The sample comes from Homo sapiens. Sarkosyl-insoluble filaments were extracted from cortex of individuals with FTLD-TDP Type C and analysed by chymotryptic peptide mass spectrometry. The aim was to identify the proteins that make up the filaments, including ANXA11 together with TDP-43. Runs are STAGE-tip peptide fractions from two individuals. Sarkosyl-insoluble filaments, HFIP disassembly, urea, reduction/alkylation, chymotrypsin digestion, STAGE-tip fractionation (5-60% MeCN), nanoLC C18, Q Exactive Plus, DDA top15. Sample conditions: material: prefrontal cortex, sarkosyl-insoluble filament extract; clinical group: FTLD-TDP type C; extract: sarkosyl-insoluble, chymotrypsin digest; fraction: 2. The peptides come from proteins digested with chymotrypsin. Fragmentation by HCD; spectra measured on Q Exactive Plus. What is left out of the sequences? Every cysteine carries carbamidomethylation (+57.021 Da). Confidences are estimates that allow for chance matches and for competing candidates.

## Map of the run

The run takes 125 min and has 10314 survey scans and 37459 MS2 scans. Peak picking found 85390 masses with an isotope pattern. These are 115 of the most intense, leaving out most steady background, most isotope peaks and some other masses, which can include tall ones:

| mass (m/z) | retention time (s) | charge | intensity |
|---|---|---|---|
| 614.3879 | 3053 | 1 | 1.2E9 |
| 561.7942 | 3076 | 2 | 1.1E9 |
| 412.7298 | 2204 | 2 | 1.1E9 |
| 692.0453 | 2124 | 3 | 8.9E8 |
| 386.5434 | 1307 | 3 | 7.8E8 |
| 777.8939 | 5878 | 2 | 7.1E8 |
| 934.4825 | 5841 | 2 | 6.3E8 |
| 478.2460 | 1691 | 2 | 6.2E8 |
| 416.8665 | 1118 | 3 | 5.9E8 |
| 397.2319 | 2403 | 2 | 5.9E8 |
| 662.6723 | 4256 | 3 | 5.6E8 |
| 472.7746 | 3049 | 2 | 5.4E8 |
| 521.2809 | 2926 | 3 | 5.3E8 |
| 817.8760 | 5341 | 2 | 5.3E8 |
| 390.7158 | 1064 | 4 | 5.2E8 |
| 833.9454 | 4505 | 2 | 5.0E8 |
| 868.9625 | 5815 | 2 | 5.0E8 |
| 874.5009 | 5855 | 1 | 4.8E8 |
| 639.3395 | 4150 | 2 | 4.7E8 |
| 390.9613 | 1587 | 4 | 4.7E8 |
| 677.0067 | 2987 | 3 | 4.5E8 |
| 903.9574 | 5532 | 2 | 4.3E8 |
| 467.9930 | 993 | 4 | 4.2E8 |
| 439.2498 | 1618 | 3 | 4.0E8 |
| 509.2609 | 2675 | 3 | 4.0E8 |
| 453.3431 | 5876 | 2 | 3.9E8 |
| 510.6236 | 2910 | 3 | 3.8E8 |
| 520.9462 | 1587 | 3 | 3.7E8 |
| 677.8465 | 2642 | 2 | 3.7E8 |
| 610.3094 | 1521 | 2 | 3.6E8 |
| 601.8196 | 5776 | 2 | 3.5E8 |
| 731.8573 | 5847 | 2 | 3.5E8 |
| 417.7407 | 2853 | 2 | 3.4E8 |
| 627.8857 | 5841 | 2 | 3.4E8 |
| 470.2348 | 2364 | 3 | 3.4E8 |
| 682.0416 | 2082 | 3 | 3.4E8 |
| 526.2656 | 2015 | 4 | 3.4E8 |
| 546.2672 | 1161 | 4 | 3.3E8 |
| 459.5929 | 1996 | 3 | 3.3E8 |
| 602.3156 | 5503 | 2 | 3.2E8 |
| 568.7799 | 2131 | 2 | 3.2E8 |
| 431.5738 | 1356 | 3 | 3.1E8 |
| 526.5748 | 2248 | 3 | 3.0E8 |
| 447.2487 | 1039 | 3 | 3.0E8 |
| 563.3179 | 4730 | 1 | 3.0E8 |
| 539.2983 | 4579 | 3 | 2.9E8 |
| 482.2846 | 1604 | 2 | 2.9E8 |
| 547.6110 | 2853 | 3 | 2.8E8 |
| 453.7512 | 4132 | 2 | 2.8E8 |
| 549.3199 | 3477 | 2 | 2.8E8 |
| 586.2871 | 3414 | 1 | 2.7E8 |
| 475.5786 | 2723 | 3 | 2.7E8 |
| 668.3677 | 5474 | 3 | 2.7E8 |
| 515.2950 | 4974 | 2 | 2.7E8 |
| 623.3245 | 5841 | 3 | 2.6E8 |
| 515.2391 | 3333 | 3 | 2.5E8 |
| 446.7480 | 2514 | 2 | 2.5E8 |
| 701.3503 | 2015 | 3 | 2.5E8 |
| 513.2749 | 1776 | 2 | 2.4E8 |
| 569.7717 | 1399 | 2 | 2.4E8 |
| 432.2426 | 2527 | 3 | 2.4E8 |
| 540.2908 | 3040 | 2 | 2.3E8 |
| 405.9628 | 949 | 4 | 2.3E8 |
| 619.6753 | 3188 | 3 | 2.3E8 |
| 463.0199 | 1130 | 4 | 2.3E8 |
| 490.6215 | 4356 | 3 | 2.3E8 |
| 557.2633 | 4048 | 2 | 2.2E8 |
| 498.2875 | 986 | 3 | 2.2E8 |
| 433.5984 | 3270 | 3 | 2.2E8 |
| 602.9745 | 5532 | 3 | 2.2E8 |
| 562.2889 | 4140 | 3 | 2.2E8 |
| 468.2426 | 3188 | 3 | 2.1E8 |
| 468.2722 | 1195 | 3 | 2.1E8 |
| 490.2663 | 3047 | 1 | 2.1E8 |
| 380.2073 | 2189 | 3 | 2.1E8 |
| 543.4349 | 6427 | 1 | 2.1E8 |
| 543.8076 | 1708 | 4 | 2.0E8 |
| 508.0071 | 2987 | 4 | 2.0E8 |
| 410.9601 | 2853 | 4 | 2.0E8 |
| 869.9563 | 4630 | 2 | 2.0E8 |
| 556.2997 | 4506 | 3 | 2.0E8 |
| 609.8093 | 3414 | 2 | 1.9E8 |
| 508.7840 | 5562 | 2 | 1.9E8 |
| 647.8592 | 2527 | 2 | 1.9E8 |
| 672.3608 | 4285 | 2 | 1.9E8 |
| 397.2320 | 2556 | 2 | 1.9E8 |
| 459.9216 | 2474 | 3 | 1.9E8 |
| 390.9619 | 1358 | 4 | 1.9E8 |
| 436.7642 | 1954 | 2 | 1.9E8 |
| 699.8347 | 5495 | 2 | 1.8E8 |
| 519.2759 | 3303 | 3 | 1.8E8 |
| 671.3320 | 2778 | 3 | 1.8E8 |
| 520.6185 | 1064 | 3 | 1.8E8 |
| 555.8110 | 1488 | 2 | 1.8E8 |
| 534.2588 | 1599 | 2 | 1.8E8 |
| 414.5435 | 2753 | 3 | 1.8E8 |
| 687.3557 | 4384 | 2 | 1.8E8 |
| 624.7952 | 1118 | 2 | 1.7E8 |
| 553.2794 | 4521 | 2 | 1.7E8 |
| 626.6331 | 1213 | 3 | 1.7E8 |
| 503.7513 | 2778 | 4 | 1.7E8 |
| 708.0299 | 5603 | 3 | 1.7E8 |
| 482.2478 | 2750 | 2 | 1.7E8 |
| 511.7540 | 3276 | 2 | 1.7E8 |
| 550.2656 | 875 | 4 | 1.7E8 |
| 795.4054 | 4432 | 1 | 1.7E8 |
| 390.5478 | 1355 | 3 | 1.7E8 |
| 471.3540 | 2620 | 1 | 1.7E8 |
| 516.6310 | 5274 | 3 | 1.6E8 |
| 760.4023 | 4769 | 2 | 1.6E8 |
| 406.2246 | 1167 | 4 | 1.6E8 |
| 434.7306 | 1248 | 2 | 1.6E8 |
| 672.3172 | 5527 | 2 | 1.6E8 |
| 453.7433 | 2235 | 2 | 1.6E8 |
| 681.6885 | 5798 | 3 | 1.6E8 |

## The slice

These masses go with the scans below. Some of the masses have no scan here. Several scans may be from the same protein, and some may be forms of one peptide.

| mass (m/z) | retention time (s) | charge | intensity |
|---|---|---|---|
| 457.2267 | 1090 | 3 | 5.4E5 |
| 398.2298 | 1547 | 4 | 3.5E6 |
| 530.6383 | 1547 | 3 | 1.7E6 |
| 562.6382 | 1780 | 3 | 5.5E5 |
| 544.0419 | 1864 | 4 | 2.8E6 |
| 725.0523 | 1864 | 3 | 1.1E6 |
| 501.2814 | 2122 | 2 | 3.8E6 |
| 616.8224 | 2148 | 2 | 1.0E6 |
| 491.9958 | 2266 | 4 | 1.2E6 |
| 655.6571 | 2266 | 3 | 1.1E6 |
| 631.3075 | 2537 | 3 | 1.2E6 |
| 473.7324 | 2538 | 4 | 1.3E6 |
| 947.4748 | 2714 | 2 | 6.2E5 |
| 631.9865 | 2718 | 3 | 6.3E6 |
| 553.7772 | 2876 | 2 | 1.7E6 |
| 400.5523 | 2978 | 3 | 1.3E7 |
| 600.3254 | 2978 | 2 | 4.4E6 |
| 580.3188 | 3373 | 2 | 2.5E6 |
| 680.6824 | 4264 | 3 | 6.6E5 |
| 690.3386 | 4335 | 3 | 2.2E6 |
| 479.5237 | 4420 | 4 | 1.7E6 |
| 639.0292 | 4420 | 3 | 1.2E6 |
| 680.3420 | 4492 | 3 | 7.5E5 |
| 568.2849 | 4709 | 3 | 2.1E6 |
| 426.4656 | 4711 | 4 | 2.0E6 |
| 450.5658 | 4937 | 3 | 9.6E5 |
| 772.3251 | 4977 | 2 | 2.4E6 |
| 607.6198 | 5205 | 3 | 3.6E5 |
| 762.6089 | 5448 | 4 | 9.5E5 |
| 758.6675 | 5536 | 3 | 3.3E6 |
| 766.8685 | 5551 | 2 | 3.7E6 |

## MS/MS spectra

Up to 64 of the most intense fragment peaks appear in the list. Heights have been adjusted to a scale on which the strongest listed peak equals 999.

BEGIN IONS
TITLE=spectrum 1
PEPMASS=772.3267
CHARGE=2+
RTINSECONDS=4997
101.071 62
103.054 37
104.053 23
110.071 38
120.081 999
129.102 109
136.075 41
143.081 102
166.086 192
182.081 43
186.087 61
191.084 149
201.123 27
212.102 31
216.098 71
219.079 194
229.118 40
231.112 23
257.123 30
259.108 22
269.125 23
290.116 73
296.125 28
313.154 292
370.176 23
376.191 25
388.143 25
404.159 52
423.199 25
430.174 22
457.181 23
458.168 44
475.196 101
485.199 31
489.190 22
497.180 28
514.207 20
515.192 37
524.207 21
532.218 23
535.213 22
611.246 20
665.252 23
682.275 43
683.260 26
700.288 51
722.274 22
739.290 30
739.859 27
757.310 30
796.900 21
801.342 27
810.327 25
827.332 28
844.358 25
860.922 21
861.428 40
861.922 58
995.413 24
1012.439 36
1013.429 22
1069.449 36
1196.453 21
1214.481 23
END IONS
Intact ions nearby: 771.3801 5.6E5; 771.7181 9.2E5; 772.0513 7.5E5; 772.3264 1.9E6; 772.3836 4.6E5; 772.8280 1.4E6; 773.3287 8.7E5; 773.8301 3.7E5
Likeliest peptide: AM[Oxidation]ANAGPDTNGSQFF (90%); else SMANAGPDTNGSQFF (5%)
The fragments do not clearly separate these candidates.
Fragment annotation (best match): 120.08 = F immonium | 313.15 = y2 | 219.08 = b2 | 166.09 = y1 | 191.08 = a2 | 475.20 = b5 | 290.12 = b3 | 216.10 = TN internal | 101.07 = Q immonium | 186.09 = AN internal | 404.16 = b4 | 458.17 = b5-NH3 | 682.28 = y6-NH3 | 515.19 = b6-NH3 | 1069.45 = y10 | 1012.44 = y9 | 485.20 = PDTNG internal | 257.12 = ANA internal | 827.33 = b9-H2O | 423.20 = y3-H2O | 388.14 = DTNG internal | 995.41 = y9-NH3 | 104.05 = M immonium | 1214.48 = b13-NH3 | 457.18 = b5-H2O | 532.22 = b6 | 514.21 = b6-H2O

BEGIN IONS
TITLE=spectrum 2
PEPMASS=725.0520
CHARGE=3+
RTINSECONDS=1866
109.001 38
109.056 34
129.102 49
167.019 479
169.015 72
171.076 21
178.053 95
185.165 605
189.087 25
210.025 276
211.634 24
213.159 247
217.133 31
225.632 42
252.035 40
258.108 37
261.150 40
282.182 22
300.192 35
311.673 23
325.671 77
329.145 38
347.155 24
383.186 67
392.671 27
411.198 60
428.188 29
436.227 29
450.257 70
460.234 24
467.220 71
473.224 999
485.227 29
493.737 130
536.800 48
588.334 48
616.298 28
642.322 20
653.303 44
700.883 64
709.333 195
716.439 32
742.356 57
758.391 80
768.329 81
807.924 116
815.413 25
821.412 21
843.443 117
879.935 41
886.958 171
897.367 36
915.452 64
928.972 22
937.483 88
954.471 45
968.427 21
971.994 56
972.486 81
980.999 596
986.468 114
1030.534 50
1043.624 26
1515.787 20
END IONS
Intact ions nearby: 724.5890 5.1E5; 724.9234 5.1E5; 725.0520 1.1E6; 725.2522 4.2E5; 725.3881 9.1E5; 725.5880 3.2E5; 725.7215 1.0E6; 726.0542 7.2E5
Likeliest peptide: LVSTSAVDNNEAQKKKQEAL (99%)
Fragment annotation: 185.17 = a2 | 981.00 = y18 2+ | 213.16 = b2 | 886.96 = y16 2+ | 843.44 = y15 2+ | 807.92 = y14 2+ | 937.48 = y17 2+ | 972.49 = y18-NH3 2+ | 758.39 = y13 2+ | 700.88 = y12 2+ | 971.99 = y18-H2O 2+ | 1030.53 = y19 2+ | 588.33 = y5 | 329.15 = VDN internal | 300.19 = b3 | 1043.62 = y9 | 347.16 = STSA internal | 928.97 = y17-NH3 2+ | 282.18 = b3-H2O | 1515.79 = y13

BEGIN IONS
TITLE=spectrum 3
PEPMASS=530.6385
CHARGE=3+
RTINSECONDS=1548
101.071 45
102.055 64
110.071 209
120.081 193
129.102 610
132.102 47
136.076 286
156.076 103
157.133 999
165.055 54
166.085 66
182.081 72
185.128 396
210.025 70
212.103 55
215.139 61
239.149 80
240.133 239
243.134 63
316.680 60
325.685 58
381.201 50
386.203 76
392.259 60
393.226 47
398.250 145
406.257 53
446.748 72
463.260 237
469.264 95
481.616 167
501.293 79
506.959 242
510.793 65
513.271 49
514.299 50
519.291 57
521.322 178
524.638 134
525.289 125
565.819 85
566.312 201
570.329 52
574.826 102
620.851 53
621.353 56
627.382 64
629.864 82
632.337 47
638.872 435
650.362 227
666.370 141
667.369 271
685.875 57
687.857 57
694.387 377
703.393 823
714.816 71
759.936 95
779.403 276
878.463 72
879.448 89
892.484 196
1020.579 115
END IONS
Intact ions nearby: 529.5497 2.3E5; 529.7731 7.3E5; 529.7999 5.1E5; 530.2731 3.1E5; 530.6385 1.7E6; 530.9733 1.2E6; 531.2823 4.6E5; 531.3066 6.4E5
Likeliest peptide: ALEKQKLEEKRAF (99%)
Fragment annotation: 157.13 = a2 | 703.39 = y11 2+ | 638.87 = y10 2+ | 185.13 = b2 | 694.39 = y11-H2O 2+ | 779.40 = y6 | 506.96 = y12 3+ | 650.36 = y5 | 566.31 = y9-NH3 2+ | 892.48 = y7 | 120.08 = F immonium | 521.32 = y4 | 524.64 = prec-H2O 3+ | 1020.58 = y8 | 574.83 = y9 2+ | 469.26 = y11 3+ | 759.94 = y12 2+ | 565.82 = y9-H2O 2+ | 629.86 = y10-H2O 2+ | 386.20 = EKQ internal | 446.75 = y7 2+ | 166.09 = y1 | 510.79 = y8 2+ | 102.06 = E immonium | 243.13 = LE internal | 215.14 = LE-CO internal | 316.68 = y5-H2O 2+ | 325.69 = y5 2+ | 406.26 = b7 2+ | 570.33 = b5 | 381.20 = y6-H2O 2+ | 514.30 = EKQK internal | 393.23 = y3 | 101.07 = Q immonium

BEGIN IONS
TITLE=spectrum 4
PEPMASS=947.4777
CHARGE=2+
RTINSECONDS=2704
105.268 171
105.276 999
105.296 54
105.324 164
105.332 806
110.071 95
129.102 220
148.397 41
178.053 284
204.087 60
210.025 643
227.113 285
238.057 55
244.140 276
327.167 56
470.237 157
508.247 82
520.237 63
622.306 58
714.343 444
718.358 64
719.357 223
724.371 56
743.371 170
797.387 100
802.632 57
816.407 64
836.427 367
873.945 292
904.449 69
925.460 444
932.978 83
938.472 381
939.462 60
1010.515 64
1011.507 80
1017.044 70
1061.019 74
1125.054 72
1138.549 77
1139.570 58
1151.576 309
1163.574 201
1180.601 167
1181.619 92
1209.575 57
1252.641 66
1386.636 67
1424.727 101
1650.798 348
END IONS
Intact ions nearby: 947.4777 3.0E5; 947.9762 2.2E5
Likeliest peptide: SRPETATPPSRPPPAEGF (90%)
Fragment annotation: 714.34 = y7 | 938.47 = prec-H2O 2+ | 836.43 = b16 2+ | 1650.80 = y16 | 1151.58 = y11 | 227.11 = b2-NH3 | 244.14 = b2 | 1163.57 = b11-NH3 | 743.37 = b7 | 1180.60 = b11 | 470.24 = b4 | 1424.73 = y14 | 1252.64 = y12 | 520.24 = y5 | 939.46 = y9-H2O

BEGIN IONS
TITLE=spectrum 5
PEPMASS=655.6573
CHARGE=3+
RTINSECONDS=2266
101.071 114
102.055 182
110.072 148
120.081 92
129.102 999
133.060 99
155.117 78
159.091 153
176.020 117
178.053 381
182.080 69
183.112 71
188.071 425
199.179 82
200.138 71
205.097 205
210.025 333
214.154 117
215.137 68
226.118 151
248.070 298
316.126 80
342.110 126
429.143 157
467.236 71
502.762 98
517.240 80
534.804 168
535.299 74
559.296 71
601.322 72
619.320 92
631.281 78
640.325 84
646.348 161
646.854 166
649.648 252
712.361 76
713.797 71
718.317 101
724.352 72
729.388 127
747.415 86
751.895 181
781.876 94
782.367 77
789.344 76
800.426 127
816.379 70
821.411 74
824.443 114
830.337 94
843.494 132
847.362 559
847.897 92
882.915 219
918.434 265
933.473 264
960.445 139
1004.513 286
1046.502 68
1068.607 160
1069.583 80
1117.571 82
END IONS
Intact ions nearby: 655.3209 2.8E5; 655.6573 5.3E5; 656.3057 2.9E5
Likeliest peptide: KAAMDNSEIAGEKKSAQW as its M+1 isotope (99%)
Fragment annotation: 847.36 = b8 | 1004.51 = y9 | 918.43 = y17 2+ | 933.47 = y8 | 649.65 = prec-NH3 3+ | 882.92 = y16 2+ | 205.10 = y1 | 102.06 = E immonium | 159.09 = W immonium | 960.45 = b9 | 101.07 = Q immonium | 718.32 = b7 | 502.76 = y9 2+ | 781.88 = y14 2+ | 830.34 = b8-NH3 | 619.32 = y5 | 747.42 = y6 | 316.13 = y2-NH3 | 517.24 = b5 | 631.28 = b6 | 724.35 = y13 2+ | 183.11 = b2-NH3 | 559.30 = y10 2+ | 200.14 = b2 | 467.24 = y8 2+

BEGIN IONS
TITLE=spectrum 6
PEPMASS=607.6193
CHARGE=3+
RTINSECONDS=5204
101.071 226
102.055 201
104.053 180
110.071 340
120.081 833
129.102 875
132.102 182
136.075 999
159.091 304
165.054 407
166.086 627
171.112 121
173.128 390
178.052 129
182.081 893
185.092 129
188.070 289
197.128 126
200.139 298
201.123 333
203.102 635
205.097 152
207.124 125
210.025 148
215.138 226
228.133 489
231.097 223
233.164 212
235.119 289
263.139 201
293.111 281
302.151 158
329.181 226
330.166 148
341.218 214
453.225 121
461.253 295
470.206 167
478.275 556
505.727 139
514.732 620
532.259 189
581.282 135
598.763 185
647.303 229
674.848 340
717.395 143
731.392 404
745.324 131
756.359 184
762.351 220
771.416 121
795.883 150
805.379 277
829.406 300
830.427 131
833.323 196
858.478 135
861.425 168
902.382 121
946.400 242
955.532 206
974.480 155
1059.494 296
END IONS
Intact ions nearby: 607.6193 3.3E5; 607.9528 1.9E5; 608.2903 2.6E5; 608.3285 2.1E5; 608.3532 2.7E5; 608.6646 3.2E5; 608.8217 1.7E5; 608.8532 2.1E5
Likeliest peptide: TESDREDLLPHFAQY (99%)
Fragment annotation: 136.08 = Y immonium | 182.08 = y1 | 120.08 = F immonium | 203.10 = a2 | 110.07 = H immonium | 1059.49 = b9 | 293.11 = y2-NH3 | 946.40 = b8 | 647.30 = b11 2+ | 101.07 = Q immonium | 231.10 = b2 | 762.35 = y6 | 102.06 = E immonium | 833.32 = b7 | 756.36 = b13 2+ | 795.88 = y13 2+ | 581.28 = PHFAQ internal | 745.32 = y6-NH3 | 453.23 = PHFA internal

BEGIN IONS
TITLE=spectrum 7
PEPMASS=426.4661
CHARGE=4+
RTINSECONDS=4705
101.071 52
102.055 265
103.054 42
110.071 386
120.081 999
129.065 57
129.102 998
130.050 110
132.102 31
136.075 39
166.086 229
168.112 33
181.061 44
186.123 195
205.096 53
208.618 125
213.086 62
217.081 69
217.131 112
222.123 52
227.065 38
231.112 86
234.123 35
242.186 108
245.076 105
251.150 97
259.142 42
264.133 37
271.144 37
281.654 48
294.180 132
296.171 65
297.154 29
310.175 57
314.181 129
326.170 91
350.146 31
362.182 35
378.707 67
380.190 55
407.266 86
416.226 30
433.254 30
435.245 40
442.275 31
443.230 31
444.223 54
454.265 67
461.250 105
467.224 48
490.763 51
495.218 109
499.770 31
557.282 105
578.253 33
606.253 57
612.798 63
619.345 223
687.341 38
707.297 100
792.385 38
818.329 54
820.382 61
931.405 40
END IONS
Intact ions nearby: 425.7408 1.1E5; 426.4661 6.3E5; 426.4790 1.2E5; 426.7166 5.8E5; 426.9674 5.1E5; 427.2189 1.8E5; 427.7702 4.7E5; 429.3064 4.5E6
Likeliest peptide: GKQFEDELHPDLKF (99%)
Fragment annotation: 120.08 = F immonium | 110.07 = H immonium | 102.06 = E immonium | 166.09 = y1 | 619.35 = y5 | 186.12 = b2 | 294.18 = y2 | 314.18 = b3 | 495.22 = DELH internal | 242.19 = LK internal | 245.08 = ED internal | 461.25 = b4 | 557.28 = y9 2+ | 251.15 = LH internal | 326.17 = PDL internal | 407.27 = y3 | 217.08 = ED-CO internal | 378.71 = y6 2+ | 454.27 = PDLK internal | 296.17 = b3-H2O | 612.80 = y10-H2O 2+ | 213.09 = PD internal | 310.18 = y5 2+ | 380.19 = ELH internal | 444.22 = b4-NH3 | 222.12 = b4-H2O 2+ | 101.07 = Q immonium | 490.76 = y8-H2O 2+ | 435.25 = y7 2+ | 227.07 = ED-H2O internal | 362.18 = ELH-H2O internal | 168.11 = b2-H2O | 350.15 = HPD internal | 499.77 = y8 2+ | 433.25 = a4 | 297.15 = b3-NH3

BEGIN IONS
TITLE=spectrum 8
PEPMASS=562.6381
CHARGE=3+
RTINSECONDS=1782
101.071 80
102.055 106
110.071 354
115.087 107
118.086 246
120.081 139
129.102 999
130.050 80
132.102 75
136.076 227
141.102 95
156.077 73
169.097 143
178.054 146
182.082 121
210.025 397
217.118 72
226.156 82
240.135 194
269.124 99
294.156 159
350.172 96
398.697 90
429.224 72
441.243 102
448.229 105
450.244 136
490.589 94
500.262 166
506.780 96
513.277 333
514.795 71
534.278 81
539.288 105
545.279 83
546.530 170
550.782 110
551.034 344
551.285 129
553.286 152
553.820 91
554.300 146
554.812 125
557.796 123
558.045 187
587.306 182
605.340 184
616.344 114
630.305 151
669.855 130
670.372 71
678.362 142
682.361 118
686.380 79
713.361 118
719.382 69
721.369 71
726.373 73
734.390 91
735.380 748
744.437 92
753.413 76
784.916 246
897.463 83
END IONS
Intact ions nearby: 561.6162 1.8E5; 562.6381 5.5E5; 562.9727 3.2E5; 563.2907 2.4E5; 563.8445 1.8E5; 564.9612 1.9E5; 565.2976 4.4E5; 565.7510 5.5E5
Likeliest peptide: KTRAEAEAAAVHGARF as its M+1 isotope (85%); else something else (15%)
Fragment annotation: 110.07 = H immonium | 587.31 = y5 | 500.26 = b10 2+ | 294.16 = y5 2+ | 120.08 = F immonium | 450.24 = y4 | 682.36 = b14 2+ | 102.06 = E immonium | 686.38 = y6 | 429.22 = b8 2+ | 719.38 = y14-H2O 2+

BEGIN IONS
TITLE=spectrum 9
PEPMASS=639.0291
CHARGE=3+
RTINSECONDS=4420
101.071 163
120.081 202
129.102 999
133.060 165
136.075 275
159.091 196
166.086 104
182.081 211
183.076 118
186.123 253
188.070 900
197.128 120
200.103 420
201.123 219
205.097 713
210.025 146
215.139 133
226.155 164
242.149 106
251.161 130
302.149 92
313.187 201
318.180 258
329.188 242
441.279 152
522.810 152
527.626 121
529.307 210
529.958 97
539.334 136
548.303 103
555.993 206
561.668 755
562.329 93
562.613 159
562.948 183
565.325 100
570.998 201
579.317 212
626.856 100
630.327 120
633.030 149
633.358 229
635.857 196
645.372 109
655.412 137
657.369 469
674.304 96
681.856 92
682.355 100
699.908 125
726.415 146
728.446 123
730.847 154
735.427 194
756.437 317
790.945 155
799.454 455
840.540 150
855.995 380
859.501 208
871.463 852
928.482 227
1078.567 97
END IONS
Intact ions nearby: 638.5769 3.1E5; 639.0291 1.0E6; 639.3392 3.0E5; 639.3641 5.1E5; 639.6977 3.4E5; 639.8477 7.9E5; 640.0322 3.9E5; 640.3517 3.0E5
Likeliest peptide: ATRSIQVDGKTIKAQIW (99%)
Fragment annotation: 871.46 = b8 | 205.10 = y1 | 657.37 = b6 | 799.45 = b15 2+ | 200.10 = b4-NH3 2+ | 856.00 = b16 2+ | 756.44 = b7 | 318.18 = y2 | 186.12 = GK internal | 329.19 = b3 | 633.36 = prec-NH3 3+ | 928.48 = b9 | 201.12 = SI internal | 579.32 = b11 2+ | 529.31 = b5 | 859.50 = y7 | 313.19 = AQI internal | 159.09 = W immonium | 635.86 = b12 2+ | 735.43 = b14 2+ | 101.07 = Q immonium | 790.95 = b15-NH3 2+ | 441.28 = IKAQ internal | 522.81 = y9 2+ | 633.03 = prec-H2O 3+ | 726.42 = b14-H2O 2+ | 215.14 = TI internal | 699.91 = b13 2+ | 197.13 = TI-H2O internal | 645.37 = y5 | 242.15 = IQ internal | 626.86 = b12-H2O 2+

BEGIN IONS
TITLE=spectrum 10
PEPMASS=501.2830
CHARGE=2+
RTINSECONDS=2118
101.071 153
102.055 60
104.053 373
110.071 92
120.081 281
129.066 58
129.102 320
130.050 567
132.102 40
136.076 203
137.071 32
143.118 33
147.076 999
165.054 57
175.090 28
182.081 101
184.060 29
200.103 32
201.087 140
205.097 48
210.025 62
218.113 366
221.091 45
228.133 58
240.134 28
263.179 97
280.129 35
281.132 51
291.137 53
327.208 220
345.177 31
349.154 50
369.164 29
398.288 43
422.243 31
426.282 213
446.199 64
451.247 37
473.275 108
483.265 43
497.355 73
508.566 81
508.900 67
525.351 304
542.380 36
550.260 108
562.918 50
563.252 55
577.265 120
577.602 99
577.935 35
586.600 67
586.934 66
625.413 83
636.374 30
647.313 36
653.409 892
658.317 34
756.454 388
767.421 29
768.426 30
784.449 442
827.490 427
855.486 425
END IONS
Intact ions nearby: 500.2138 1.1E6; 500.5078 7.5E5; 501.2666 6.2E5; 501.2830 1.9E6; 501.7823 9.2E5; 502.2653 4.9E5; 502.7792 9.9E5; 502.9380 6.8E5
Likeliest peptide: RAVVVQMAQ (99%)
Fragment annotation: 147.08 = y1 | 653.41 = b6 | 130.05 = y1-NH3 | 784.45 = b7 | 827.49 = a8 | 855.49 = b8 | 756.45 = a7 | 104.05 = M immonium | 218.11 = y2 | 525.35 = b5 | 426.28 = b4 | 101.07 = Q immonium | 201.09 = y2-NH3 | 263.18 = b5 2+ | 625.41 = a6 | 497.36 = a5 | 228.13 = VQ internal | 129.07 = y1-H2O | 349.15 = y3 | 398.29 = a4 | 658.32 = y6-NH3 | 200.10 = y2-H2O | 767.42 = b7-NH3

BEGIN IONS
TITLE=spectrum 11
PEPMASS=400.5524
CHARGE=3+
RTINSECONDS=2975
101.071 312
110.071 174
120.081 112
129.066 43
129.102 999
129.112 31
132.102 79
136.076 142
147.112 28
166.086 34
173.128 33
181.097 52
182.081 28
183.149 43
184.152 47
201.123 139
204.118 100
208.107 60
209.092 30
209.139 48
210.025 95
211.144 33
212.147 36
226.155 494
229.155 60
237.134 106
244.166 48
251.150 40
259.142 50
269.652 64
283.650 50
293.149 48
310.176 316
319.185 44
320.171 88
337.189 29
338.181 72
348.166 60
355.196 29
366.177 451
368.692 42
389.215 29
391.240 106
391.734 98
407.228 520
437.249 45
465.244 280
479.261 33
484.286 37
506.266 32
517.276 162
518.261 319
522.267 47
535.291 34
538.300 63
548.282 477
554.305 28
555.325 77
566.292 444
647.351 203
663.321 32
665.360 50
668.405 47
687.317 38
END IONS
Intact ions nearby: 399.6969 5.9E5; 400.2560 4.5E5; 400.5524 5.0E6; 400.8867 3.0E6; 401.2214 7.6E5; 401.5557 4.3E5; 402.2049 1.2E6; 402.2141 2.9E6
Likeliest peptide: DIHVTVQPKY (99%)
Fragment annotation: 407.23 = y3 | 226.16 = PK internal | 548.28 = b5-H2O | 366.18 = b3 | 566.29 = b5 | 518.26 = y4-NH3 | 310.18 = y2 | 101.07 = Q immonium | 465.24 = b4 | 647.35 = b6-H2O | 110.07 = H immonium | 517.28 = y4-H2O | 136.08 = Y immonium | 201.12 = a2 | 237.13 = HV internal | 204.12 = y3 2+ | 338.18 = a3 | 538.30 = a5 | 348.17 = b3-H2O | 665.36 = b6 | 283.65 = b5 2+ | 293.15 = y2-NH3 | 209.14 = HV-CO internal | 437.25 = a4 | 251.15 = IH internal | 535.29 = y4 | 389.22 = y3-H2O | 182.08 = y1

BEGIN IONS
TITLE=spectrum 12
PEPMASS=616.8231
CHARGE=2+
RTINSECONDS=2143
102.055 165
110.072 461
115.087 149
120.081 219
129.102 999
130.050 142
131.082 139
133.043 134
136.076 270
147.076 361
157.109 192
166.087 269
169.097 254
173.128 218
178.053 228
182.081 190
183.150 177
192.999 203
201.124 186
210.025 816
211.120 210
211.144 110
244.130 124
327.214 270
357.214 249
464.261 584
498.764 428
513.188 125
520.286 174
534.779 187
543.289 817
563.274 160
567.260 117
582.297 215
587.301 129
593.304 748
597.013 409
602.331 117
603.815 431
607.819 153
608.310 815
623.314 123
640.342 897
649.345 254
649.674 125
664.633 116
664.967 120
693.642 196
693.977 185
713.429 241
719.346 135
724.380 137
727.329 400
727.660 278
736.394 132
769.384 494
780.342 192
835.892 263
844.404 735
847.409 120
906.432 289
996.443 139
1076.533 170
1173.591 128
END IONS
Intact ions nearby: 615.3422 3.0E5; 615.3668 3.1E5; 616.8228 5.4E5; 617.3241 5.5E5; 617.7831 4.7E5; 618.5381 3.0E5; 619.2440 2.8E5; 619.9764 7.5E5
Likeliest peptide: RAVPTDEARAF (99%)
Fragment annotation: 640.34 = b6 | 608.31 = prec-NH3 2+ | 593.30 = y5 | 464.26 = y4 | 769.38 = b7 | 498.76 = b9 2+ | 906.43 = y8 | 327.21 = b3 | 166.09 = y1 | 120.08 = F immonium | 211.12 = b2-NH3 | 1076.53 = y10 | 102.06 = E immonium | 607.82 = prec-H2O 2+ | 623.31 = b6-NH3

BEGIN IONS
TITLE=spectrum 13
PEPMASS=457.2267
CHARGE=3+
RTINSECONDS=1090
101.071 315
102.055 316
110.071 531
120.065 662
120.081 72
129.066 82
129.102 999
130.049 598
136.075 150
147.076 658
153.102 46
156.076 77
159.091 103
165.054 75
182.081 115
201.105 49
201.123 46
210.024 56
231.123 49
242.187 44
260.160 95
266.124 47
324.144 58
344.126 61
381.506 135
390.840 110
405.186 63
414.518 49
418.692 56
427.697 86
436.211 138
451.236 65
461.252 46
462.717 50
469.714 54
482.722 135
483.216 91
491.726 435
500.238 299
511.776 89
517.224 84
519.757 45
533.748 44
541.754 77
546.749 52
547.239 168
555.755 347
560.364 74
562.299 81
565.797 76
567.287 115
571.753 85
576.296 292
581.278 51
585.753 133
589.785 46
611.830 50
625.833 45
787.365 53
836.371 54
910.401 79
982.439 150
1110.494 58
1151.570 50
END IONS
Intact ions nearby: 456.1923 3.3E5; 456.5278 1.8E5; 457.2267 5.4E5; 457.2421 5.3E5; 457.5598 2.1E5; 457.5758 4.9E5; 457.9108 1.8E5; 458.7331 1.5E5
Likeliest peptide: WHREGSTQQLQ (99%)
Fragment annotation: 147.08 = y1 | 130.05 = y1-NH3 | 110.07 = H immonium | 491.73 = b8 2+ | 555.76 = b9 2+ | 102.06 = E immonium | 101.07 = Q immonium | 547.24 = b9-NH3 2+ | 982.44 = b8 | 482.72 = b8-H2O 2+ | 159.09 = W immonium | 260.16 = y2 | 483.22 = b8-NH3 2+ | 427.70 = b7 2+ | 129.07 = y1-H2O | 324.14 = b2 | 1110.49 = b9 | 418.69 = b7-H2O 2+ | 836.37 = b7-H2O | 546.75 = b9-H2O 2+

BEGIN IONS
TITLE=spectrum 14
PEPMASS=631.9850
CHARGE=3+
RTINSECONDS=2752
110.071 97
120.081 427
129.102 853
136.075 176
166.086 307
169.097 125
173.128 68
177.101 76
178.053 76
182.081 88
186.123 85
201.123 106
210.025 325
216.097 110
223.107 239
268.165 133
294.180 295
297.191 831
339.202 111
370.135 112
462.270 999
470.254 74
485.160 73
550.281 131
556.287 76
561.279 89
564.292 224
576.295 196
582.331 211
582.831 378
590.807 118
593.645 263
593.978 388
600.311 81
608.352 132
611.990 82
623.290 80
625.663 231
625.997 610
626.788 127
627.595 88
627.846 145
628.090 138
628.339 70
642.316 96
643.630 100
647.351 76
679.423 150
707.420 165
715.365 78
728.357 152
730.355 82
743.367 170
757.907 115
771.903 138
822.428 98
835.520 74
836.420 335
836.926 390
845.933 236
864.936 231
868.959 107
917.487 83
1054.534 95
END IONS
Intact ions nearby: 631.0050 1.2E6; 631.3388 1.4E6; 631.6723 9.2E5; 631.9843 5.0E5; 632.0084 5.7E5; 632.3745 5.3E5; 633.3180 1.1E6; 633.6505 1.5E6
Likeliest peptide: SRPETATPPSRPPPAEGF (90%)
Fragment annotation: 120.08 = F immonium | 836.93 = b16 2+ isotope | 836.42 = b16 2+ | 166.09 = y1 | 223.11 = y2 | 864.94 = b17 2+ | 576.30 = y11 2+ | 743.37 = b7 | 771.90 = b15 2+ | 590.81 = b11 2+ | 642.32 = b6 | 1054.53 = y10

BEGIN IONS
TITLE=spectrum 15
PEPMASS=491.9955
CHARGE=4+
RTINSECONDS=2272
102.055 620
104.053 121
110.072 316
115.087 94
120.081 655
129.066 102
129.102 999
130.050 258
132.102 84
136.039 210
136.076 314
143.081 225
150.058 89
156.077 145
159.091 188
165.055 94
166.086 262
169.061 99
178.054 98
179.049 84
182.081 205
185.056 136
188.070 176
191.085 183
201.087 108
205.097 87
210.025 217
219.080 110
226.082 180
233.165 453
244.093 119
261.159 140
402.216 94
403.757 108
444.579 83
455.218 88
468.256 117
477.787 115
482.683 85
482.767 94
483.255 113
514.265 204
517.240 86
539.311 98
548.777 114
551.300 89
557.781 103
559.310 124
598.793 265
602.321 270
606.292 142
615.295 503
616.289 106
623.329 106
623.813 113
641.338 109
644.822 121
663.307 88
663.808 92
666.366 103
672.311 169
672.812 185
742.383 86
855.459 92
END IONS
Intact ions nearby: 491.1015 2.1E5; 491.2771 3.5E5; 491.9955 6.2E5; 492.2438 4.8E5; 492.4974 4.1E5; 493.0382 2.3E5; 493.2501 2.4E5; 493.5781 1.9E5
Likeliest peptide: KAAMDNSEIAGEKKSAQW as its M+1 isotope (85%); else something else (15%)
Fragment annotation: 102.06 = E immonium | 159.09 = W immonium | 559.31 = y10 2+ | 104.05 = M immonium | 623.81 = y11 2+ | 402.22 = b4 | 205.10 = y1 | 517.24 = b5

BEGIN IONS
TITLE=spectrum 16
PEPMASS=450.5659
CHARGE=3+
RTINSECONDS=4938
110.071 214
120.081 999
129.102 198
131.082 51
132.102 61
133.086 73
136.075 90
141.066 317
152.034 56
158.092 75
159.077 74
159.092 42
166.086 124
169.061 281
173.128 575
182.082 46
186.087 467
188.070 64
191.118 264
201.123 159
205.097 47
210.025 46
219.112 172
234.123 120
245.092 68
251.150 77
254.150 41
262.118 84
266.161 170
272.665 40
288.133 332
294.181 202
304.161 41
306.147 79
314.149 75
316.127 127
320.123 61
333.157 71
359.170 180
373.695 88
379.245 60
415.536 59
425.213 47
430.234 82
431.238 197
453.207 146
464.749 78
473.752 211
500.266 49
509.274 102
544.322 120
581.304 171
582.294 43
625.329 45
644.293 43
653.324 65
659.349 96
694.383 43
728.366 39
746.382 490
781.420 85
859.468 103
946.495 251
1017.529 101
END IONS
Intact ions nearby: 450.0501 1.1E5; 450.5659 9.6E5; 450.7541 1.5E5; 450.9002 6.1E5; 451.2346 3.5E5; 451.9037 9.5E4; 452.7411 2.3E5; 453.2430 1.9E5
Likeliest peptide: ANFASLSDLHKF (99%)
Fragment annotation: 120.08 = F immonium | 173.13 = SL-CO internal | 746.38 = y6 | 186.09 = b2 | 288.13 = FAS-H2O internal | 141.07 = AS-H2O internal | 169.06 = b2-NH3 | 191.12 = FA-CO internal | 946.50 = y8 | 110.07 = H immonium | 473.75 = y8 2+ | 294.18 = y2 | 431.24 = y3 | 219.11 = FA internal | 266.16 = HK internal | 201.12 = SL internal | 453.21 = SDLH internal | 316.13 = b3-NH3 | 166.09 = y1 | 544.32 = y4 | 234.12 = NF-CO internal | 859.47 = y7 | 509.27 = y9 2+ | 1017.53 = y9 | 659.35 = y5 | 373.70 = y6 2+ | 262.12 = NF internal | 430.23 = y7 2+ | 306.15 = FAS internal | 464.75 = y8-H2O 2+ | 251.15 = LH internal | 158.09 = a2 | 159.08 = AS internal | 333.16 = b3 | 379.25 = LHK internal | 131.08 = AS-CO internal | 500.27 = y9-H2O 2+ | 272.67 = y4 2+ | 728.37 = y6-H2O

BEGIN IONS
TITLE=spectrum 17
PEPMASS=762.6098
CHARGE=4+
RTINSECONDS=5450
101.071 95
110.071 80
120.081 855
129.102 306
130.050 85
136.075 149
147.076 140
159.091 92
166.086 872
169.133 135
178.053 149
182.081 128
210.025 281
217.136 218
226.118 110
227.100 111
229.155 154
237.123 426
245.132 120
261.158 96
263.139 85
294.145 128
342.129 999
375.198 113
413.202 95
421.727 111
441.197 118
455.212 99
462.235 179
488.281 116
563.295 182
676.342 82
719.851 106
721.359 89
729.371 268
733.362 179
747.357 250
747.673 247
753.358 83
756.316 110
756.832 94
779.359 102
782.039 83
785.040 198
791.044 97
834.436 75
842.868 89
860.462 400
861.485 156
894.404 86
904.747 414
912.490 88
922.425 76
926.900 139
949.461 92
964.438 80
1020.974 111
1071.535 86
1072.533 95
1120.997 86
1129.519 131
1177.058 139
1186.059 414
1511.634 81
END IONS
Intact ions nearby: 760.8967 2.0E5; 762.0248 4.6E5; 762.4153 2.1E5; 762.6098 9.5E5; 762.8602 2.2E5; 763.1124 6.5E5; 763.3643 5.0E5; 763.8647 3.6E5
Likeliest peptide: SRTAFPSLPDTDDHKTDNTGTLPEDVAF (90%)
Fragment annotation: 342.13 = PED internal | 166.09 = y1 | 120.08 = F immonium | 237.12 = y2 | 904.75 = b25 3+ | 1186.06 = b22 2+ | 860.46 = b8 | 729.37 = b7-H2O | 563.30 = b5 | 1177.06 = b22-H2O 2+ | 1129.52 = b21 2+ | 441.20 = PEDV internal | 421.73 = b8-H2O 2+ | 455.21 = LPED internal | 791.04 = b22 3+ | 413.20 = SLPD internal | 1072.53 = b10 | 1121.00 = b21-NH3 2+ | 110.07 = H immonium

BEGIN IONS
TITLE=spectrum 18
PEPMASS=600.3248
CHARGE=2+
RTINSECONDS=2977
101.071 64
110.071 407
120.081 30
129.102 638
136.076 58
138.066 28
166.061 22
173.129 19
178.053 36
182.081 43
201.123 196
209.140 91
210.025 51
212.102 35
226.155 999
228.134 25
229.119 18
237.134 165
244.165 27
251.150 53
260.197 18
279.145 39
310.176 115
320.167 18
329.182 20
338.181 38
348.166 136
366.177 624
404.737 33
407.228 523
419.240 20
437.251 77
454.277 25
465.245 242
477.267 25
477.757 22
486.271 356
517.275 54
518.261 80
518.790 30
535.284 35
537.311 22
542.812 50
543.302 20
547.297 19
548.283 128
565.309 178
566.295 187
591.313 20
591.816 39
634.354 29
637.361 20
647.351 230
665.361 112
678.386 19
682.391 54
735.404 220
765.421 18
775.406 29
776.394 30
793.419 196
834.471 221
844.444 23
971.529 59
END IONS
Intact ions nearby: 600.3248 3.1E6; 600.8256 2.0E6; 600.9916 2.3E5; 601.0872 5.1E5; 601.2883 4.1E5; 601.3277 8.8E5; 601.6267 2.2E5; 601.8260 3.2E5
Same neutral mass as scan 11, in a different charge state and at about the same time. The peaks in common include scan 11's b3, b4, b5, b6, y1, y2, y3 and y4.
Likeliest peptide: DIHVTVQPKY (99%)
Fragment annotation: 226.16 = PK internal | 366.18 = b3 | 407.23 = y3 | 110.07 = H immonium | 486.27 = y8 2+ | 465.25 = b4 | 647.35 = b6-H2O | 834.47 = y7 | 735.40 = y6 | 793.42 = b7 | 201.12 = a2 | 566.30 = b5 | 237.13 = HV internal | 348.17 = b3-H2O | 548.28 = b5-H2O | 310.18 = y2 | 665.36 = b6 | 209.14 = HV-CO internal | 518.26 = y4-NH3 | 437.25 = a4 | 101.07 = Q immonium | 971.53 = y8 | 136.08 = Y immonium | 517.28 = y4-H2O | 251.15 = IH internal | 542.81 = y9 2+ | 182.08 = y1 | 591.82 = prec-NH3 2+ | 338.18 = a3 | 535.28 = y4 | 776.39 = b7-NH3 | 775.41 = b7-H2O | 634.35 = y5 | 477.27 = y8-H2O 2+ | 228.13 = VQ internal | 477.76 = y8-NH3 2+ | 329.18 = TVQ internal | 591.31 = prec-H2O 2+ | 765.42 = a7 | 229.12 = b2

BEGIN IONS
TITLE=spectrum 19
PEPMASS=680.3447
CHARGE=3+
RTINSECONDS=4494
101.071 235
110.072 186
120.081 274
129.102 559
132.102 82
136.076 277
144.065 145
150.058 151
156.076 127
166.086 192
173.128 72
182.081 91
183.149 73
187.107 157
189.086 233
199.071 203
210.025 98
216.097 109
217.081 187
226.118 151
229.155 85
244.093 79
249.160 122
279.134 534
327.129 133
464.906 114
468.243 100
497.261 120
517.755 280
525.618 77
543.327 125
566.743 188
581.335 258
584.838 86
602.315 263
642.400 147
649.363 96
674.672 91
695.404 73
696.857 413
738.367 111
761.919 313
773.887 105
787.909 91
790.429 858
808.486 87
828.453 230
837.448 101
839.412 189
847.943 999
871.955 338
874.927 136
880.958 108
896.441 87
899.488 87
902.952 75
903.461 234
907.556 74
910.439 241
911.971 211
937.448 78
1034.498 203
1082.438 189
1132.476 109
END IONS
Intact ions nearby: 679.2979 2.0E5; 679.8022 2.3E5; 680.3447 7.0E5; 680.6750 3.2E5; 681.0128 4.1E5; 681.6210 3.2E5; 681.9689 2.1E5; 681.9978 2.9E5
Likeliest peptide: DTQN[Deamidated]GPQERLAGEVARSPL (99%)
Fragment annotation: 847.94 = y16 2+ | 790.43 = y15 2+ | 761.92 = y14 2+ | 101.07 = Q immonium | 903.46 = y17-NH3 2+ | 189.09 = a2 | 828.45 = y8 | 911.97 = y17 2+ | 199.07 = b2-H2O | 217.08 = b2 | 327.13 = b3-H2O | 543.33 = y5 | 649.36 = y12 2+ | 674.67 = prec-NH3 3+ | 899.49 = y9 | 584.84 = y11 2+ | 229.16 = y2 | 132.10 = y1

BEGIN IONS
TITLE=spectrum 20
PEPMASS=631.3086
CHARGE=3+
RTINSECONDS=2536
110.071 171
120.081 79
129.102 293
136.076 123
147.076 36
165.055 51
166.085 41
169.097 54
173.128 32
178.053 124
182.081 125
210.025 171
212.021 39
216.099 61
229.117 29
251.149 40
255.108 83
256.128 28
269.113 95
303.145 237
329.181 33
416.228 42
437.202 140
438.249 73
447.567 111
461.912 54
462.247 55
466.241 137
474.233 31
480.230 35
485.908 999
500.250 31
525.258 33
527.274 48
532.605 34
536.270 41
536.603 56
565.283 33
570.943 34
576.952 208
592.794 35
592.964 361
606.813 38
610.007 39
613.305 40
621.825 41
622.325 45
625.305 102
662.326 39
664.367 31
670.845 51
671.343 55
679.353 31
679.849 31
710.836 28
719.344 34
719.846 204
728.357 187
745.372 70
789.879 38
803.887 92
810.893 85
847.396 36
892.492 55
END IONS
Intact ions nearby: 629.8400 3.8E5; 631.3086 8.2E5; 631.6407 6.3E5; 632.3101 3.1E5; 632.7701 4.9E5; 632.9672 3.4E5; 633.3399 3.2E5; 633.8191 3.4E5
Likeliest peptide: DRMPTLERGRQDPASY (99%)
Fragment annotation: 592.96 = y15 3+ | 719.85 = b12-NH3 2+ | 728.36 = b12 2+ | 437.20 = y4 | 182.08 = y1 | 136.08 = Y immonium | 625.31 = prec-H2O 3+ | 269.11 = y2 | 803.89 = b14-NH3 2+ | 810.89 = y14 2+ | 255.11 = b2-NH3 | 745.37 = y13 2+ | 671.34 = b11 2+ isotope | 670.85 = b11 2+ | 662.33 = b11-NH3 2+ | 606.81 = b10 2+ | 525.26 = y9 2+ | 500.25 = b8 2+ | 256.13 = PAS internal

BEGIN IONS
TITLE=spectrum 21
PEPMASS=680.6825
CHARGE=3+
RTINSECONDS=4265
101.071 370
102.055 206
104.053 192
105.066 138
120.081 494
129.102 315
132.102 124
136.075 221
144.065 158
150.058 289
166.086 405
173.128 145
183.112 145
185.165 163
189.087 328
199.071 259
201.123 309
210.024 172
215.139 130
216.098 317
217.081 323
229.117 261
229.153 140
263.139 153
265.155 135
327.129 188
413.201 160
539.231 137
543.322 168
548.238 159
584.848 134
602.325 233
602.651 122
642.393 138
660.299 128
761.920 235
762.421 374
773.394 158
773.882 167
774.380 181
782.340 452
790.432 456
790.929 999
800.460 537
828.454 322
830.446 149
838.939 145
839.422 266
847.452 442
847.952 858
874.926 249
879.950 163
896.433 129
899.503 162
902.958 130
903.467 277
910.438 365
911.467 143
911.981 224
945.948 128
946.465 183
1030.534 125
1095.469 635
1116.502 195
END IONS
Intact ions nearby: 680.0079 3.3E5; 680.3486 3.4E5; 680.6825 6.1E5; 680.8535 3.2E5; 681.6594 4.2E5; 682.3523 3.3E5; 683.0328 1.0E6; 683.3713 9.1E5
Likeliest peptide: DTQNGPQERLAGEVARSPL as its M+2 isotope (95%)
Fragment annotation: 790.93 = y15 2+ isotope | 847.95 = y16 2+ isotope | 790.43 = y15 2+ | 847.45 = y16 2+ | 762.42 = y14 2+ isotope | 101.07 = Q immonium | 189.09 = a2 | 217.08 = b2 | 828.45 = y8 | 903.47 = y17-NH3 2+ isotope | 199.07 = b2-H2O | 761.92 = y14 2+ | 102.06 = E immonium | 327.13 = b3-H2O | 543.32 = y5 | 899.50 = y9 | 838.94 = y16-NH3 2+ | 229.15 = y2 | 642.39 = y6 | 584.85 = y11 2+ | 902.96 = y17-NH3 2+ | 896.43 = b17-H2O 2+ | 132.10 = y1

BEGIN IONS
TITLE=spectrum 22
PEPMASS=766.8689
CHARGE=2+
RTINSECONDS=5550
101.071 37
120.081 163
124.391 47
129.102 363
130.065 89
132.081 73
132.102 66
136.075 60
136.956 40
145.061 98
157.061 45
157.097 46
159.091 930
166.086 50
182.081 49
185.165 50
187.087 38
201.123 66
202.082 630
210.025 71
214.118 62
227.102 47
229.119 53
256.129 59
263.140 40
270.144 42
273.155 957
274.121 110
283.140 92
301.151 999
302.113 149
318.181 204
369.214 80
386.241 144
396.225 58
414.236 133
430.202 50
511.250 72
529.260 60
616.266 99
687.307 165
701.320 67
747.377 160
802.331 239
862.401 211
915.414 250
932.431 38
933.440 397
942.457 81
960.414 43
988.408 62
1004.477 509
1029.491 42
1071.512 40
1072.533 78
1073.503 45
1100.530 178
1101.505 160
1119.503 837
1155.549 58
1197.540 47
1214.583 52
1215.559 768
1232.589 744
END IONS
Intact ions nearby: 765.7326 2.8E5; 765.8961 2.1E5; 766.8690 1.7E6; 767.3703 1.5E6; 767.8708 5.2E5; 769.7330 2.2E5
Likeliest peptide: SGGVLDAADRSADWL (99%)
Fragment annotation: 301.15 = b4 | 273.16 = a4 | 159.09 = W immonium | 1119.50 = y10 | 1215.56 = b13 | 1232.59 = y11 | 202.08 = b3 | 1004.48 = y9 | 933.44 = y8 | 129.10 = GV-CO internal | 862.40 = y7 | 318.18 = y2 | 1100.53 = b12 | 747.38 = y6 | 302.11 = DW internal | 386.24 = a5 | 414.24 = b5 | 274.12 = DW-CO internal | 145.06 = b2 | 283.14 = b4-H2O | 942.46 = b10 | 1072.53 = a12 | 511.25 = b6-H2O | 701.32 = b14 2+ | 201.12 = LD-CO internal | 132.10 = y1 | 214.12 = GGV internal | 529.26 = b6 | 396.23 = b5-H2O | 229.12 = LD internal | 1214.58 = y11-H2O | 430.20 = ADRS internal | 1197.54 = b13-H2O | 157.10 = GV internal | 1029.49 = b11

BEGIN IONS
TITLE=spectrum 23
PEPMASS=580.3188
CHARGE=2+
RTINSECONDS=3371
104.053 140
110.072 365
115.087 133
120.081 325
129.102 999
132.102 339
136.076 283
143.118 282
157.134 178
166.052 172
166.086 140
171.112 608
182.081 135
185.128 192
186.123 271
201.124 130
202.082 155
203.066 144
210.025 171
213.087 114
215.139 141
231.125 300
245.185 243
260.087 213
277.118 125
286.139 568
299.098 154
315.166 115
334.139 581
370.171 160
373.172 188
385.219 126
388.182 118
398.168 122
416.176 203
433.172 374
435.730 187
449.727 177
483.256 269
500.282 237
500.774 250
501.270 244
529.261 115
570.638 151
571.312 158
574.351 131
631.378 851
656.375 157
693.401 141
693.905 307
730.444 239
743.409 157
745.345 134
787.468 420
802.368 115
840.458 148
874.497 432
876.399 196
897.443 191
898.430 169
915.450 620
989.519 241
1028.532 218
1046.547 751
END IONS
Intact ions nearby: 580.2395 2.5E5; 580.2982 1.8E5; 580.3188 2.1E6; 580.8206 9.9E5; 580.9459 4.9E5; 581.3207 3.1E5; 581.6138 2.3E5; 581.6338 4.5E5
Likeliest peptide: IGDSGVGKSNLL (99%)
Fragment annotation: 631.38 = y6 | 1046.55 = y11 | 915.45 = b10 | 171.11 = b2 | 286.14 = b3 | 874.50 = y9 | 787.47 = y8 | 132.10 = y1 | 143.12 = a2 | 186.12 = GK internal | 245.19 = y2 | 989.52 = y10 | 730.44 = y7 | 1028.53 = b11 | 260.09 = GDS internal | 897.44 = b10-H2O | 373.17 = b4 | 898.43 = b10-NH3 | 571.31 = prec-H2O 2+ | 202.08 = SN internal | 203.07 = DS internal | 574.35 = y5 | 529.26 = b6 | 315.17 = SNL internal

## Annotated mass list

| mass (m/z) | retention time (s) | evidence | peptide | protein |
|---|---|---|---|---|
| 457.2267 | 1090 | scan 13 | WHREGSTQQLQ | RBM26 |
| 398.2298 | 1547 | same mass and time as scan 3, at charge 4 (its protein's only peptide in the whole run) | ALEKQKLEEKRAF | IMMT (rests on one peptide) |
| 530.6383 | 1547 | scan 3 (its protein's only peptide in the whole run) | ALEKQKLEEKRAF | IMMT (rests on one peptide) |
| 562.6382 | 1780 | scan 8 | KTRAEAEAAAVHGARF as its M+1 isotope | RBM26 |
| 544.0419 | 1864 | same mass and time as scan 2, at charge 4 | LVSTSAVDNNEAQKKKQEAL | RBM26 |
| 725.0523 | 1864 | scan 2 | LVSTSAVDNNEAQKKKQEAL | RBM26 |
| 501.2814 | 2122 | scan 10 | RAVVVQMAQ | MLC1 |
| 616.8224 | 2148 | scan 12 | RAVPTDEARAF | RAB11B (or a close relative) |
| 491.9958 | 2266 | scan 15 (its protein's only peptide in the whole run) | KAAMDNSEIAGEKKSAQW as its M+1 isotope | IMMT (rests on one peptide) |
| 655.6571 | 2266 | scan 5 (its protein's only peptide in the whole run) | KAAMDNSEIAGEKKSAQW as its M+1 isotope | IMMT (rests on one peptide) |
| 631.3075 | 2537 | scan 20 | DRMPTLERGRQDPASY | MLC1 |
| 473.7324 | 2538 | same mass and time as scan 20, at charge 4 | DRMPTLERGRQDPASY | MLC1 |
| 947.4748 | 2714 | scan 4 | SRPETATPPSRPPPAEGF | NUDT19 |
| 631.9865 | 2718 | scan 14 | SRPETATPPSRPPPAEGF | NUDT19 |
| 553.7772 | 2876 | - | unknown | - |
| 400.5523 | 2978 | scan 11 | DIHVTVQPKY | NUDT19 |
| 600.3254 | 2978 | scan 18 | DIHVTVQPKY | NUDT19 |
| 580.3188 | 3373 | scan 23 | IGDSGVGKSNLL | RAB11B (or a close relative) |
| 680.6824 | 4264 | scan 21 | DTQNGPQERLAGEVARSPL as its M+2 isotope | MLC1 |
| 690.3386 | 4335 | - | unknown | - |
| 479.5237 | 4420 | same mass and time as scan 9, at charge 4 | ATRSIQVDGKTIKAQIW | RAB11B (or a close relative) |
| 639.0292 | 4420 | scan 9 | ATRSIQVDGKTIKAQIW | RAB11B (or a close relative) |
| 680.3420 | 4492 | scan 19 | DTQN[Deamidated]GPQERLAGEVARSPL | MLC1 |
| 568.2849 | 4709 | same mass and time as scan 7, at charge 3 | GKQFEDELHPDLKF | PPIL1 |
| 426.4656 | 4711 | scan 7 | GKQFEDELHPDLKF | PPIL1 |
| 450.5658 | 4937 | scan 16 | ANFASLSDLHKF | NUDT19 |
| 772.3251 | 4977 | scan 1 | AM[Oxidation]ANAGPDTNGSQFF | PPIL1 |
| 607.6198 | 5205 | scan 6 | TESDREDLLPHFAQY | RBM26 |
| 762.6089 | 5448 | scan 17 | SRTAFPSLPDTDDHKTDNTGTLPEDVAF | NUDT19 |
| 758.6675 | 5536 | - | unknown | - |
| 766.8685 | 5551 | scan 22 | SGGVLDAADRSADWL | NUDT19 |

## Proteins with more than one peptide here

- Scans 1 and 7: 2 peptides of Peptidyl-prolyl cis-trans isomerase-like 1 (PPIL1, Q9Y3C6). These scans cover residues 79-92 and 99-113 of its 166 residues.
- Scans 2, 6, 8 and 13: 4 peptides of RNA-binding protein 26 (RBM26, Q5T8P6). These scans cover residues 603-613, 712-731, 899-913 and 933-948 of its 1007 residues.
- Scans 3, 5 and 15: 2 peptides of MICOS complex subunit MIC60 (IMMT, Q16891). These scans cover residues 257-274 and 433-445 of its 758 residues.
- Scans 4, 11, 14, 16, 17, 18 and 22: 5 peptides of Acyl-coenzyme A diphosphatase NUDT19 (NUDT19, A8MXV4). These scans cover residues 25-42, 63-77, 97-124, 268-279 and 351-360 of its 375 residues.
- Scans 9, 12 and 23: 3 peptides of Ras-related protein Rab-11B (RAB11B, Q15907). These scans cover residues 17-28, 49-65 and 132-142 of its 218 residues. Each could also come from a close relative.
- Scans 10, 19, 20 and 21: 3 peptides of Membrane protein MLC1 (MLC1, Q15049). These scans cover residues 13-28, 341-359 and 369-377 of its 377 residues.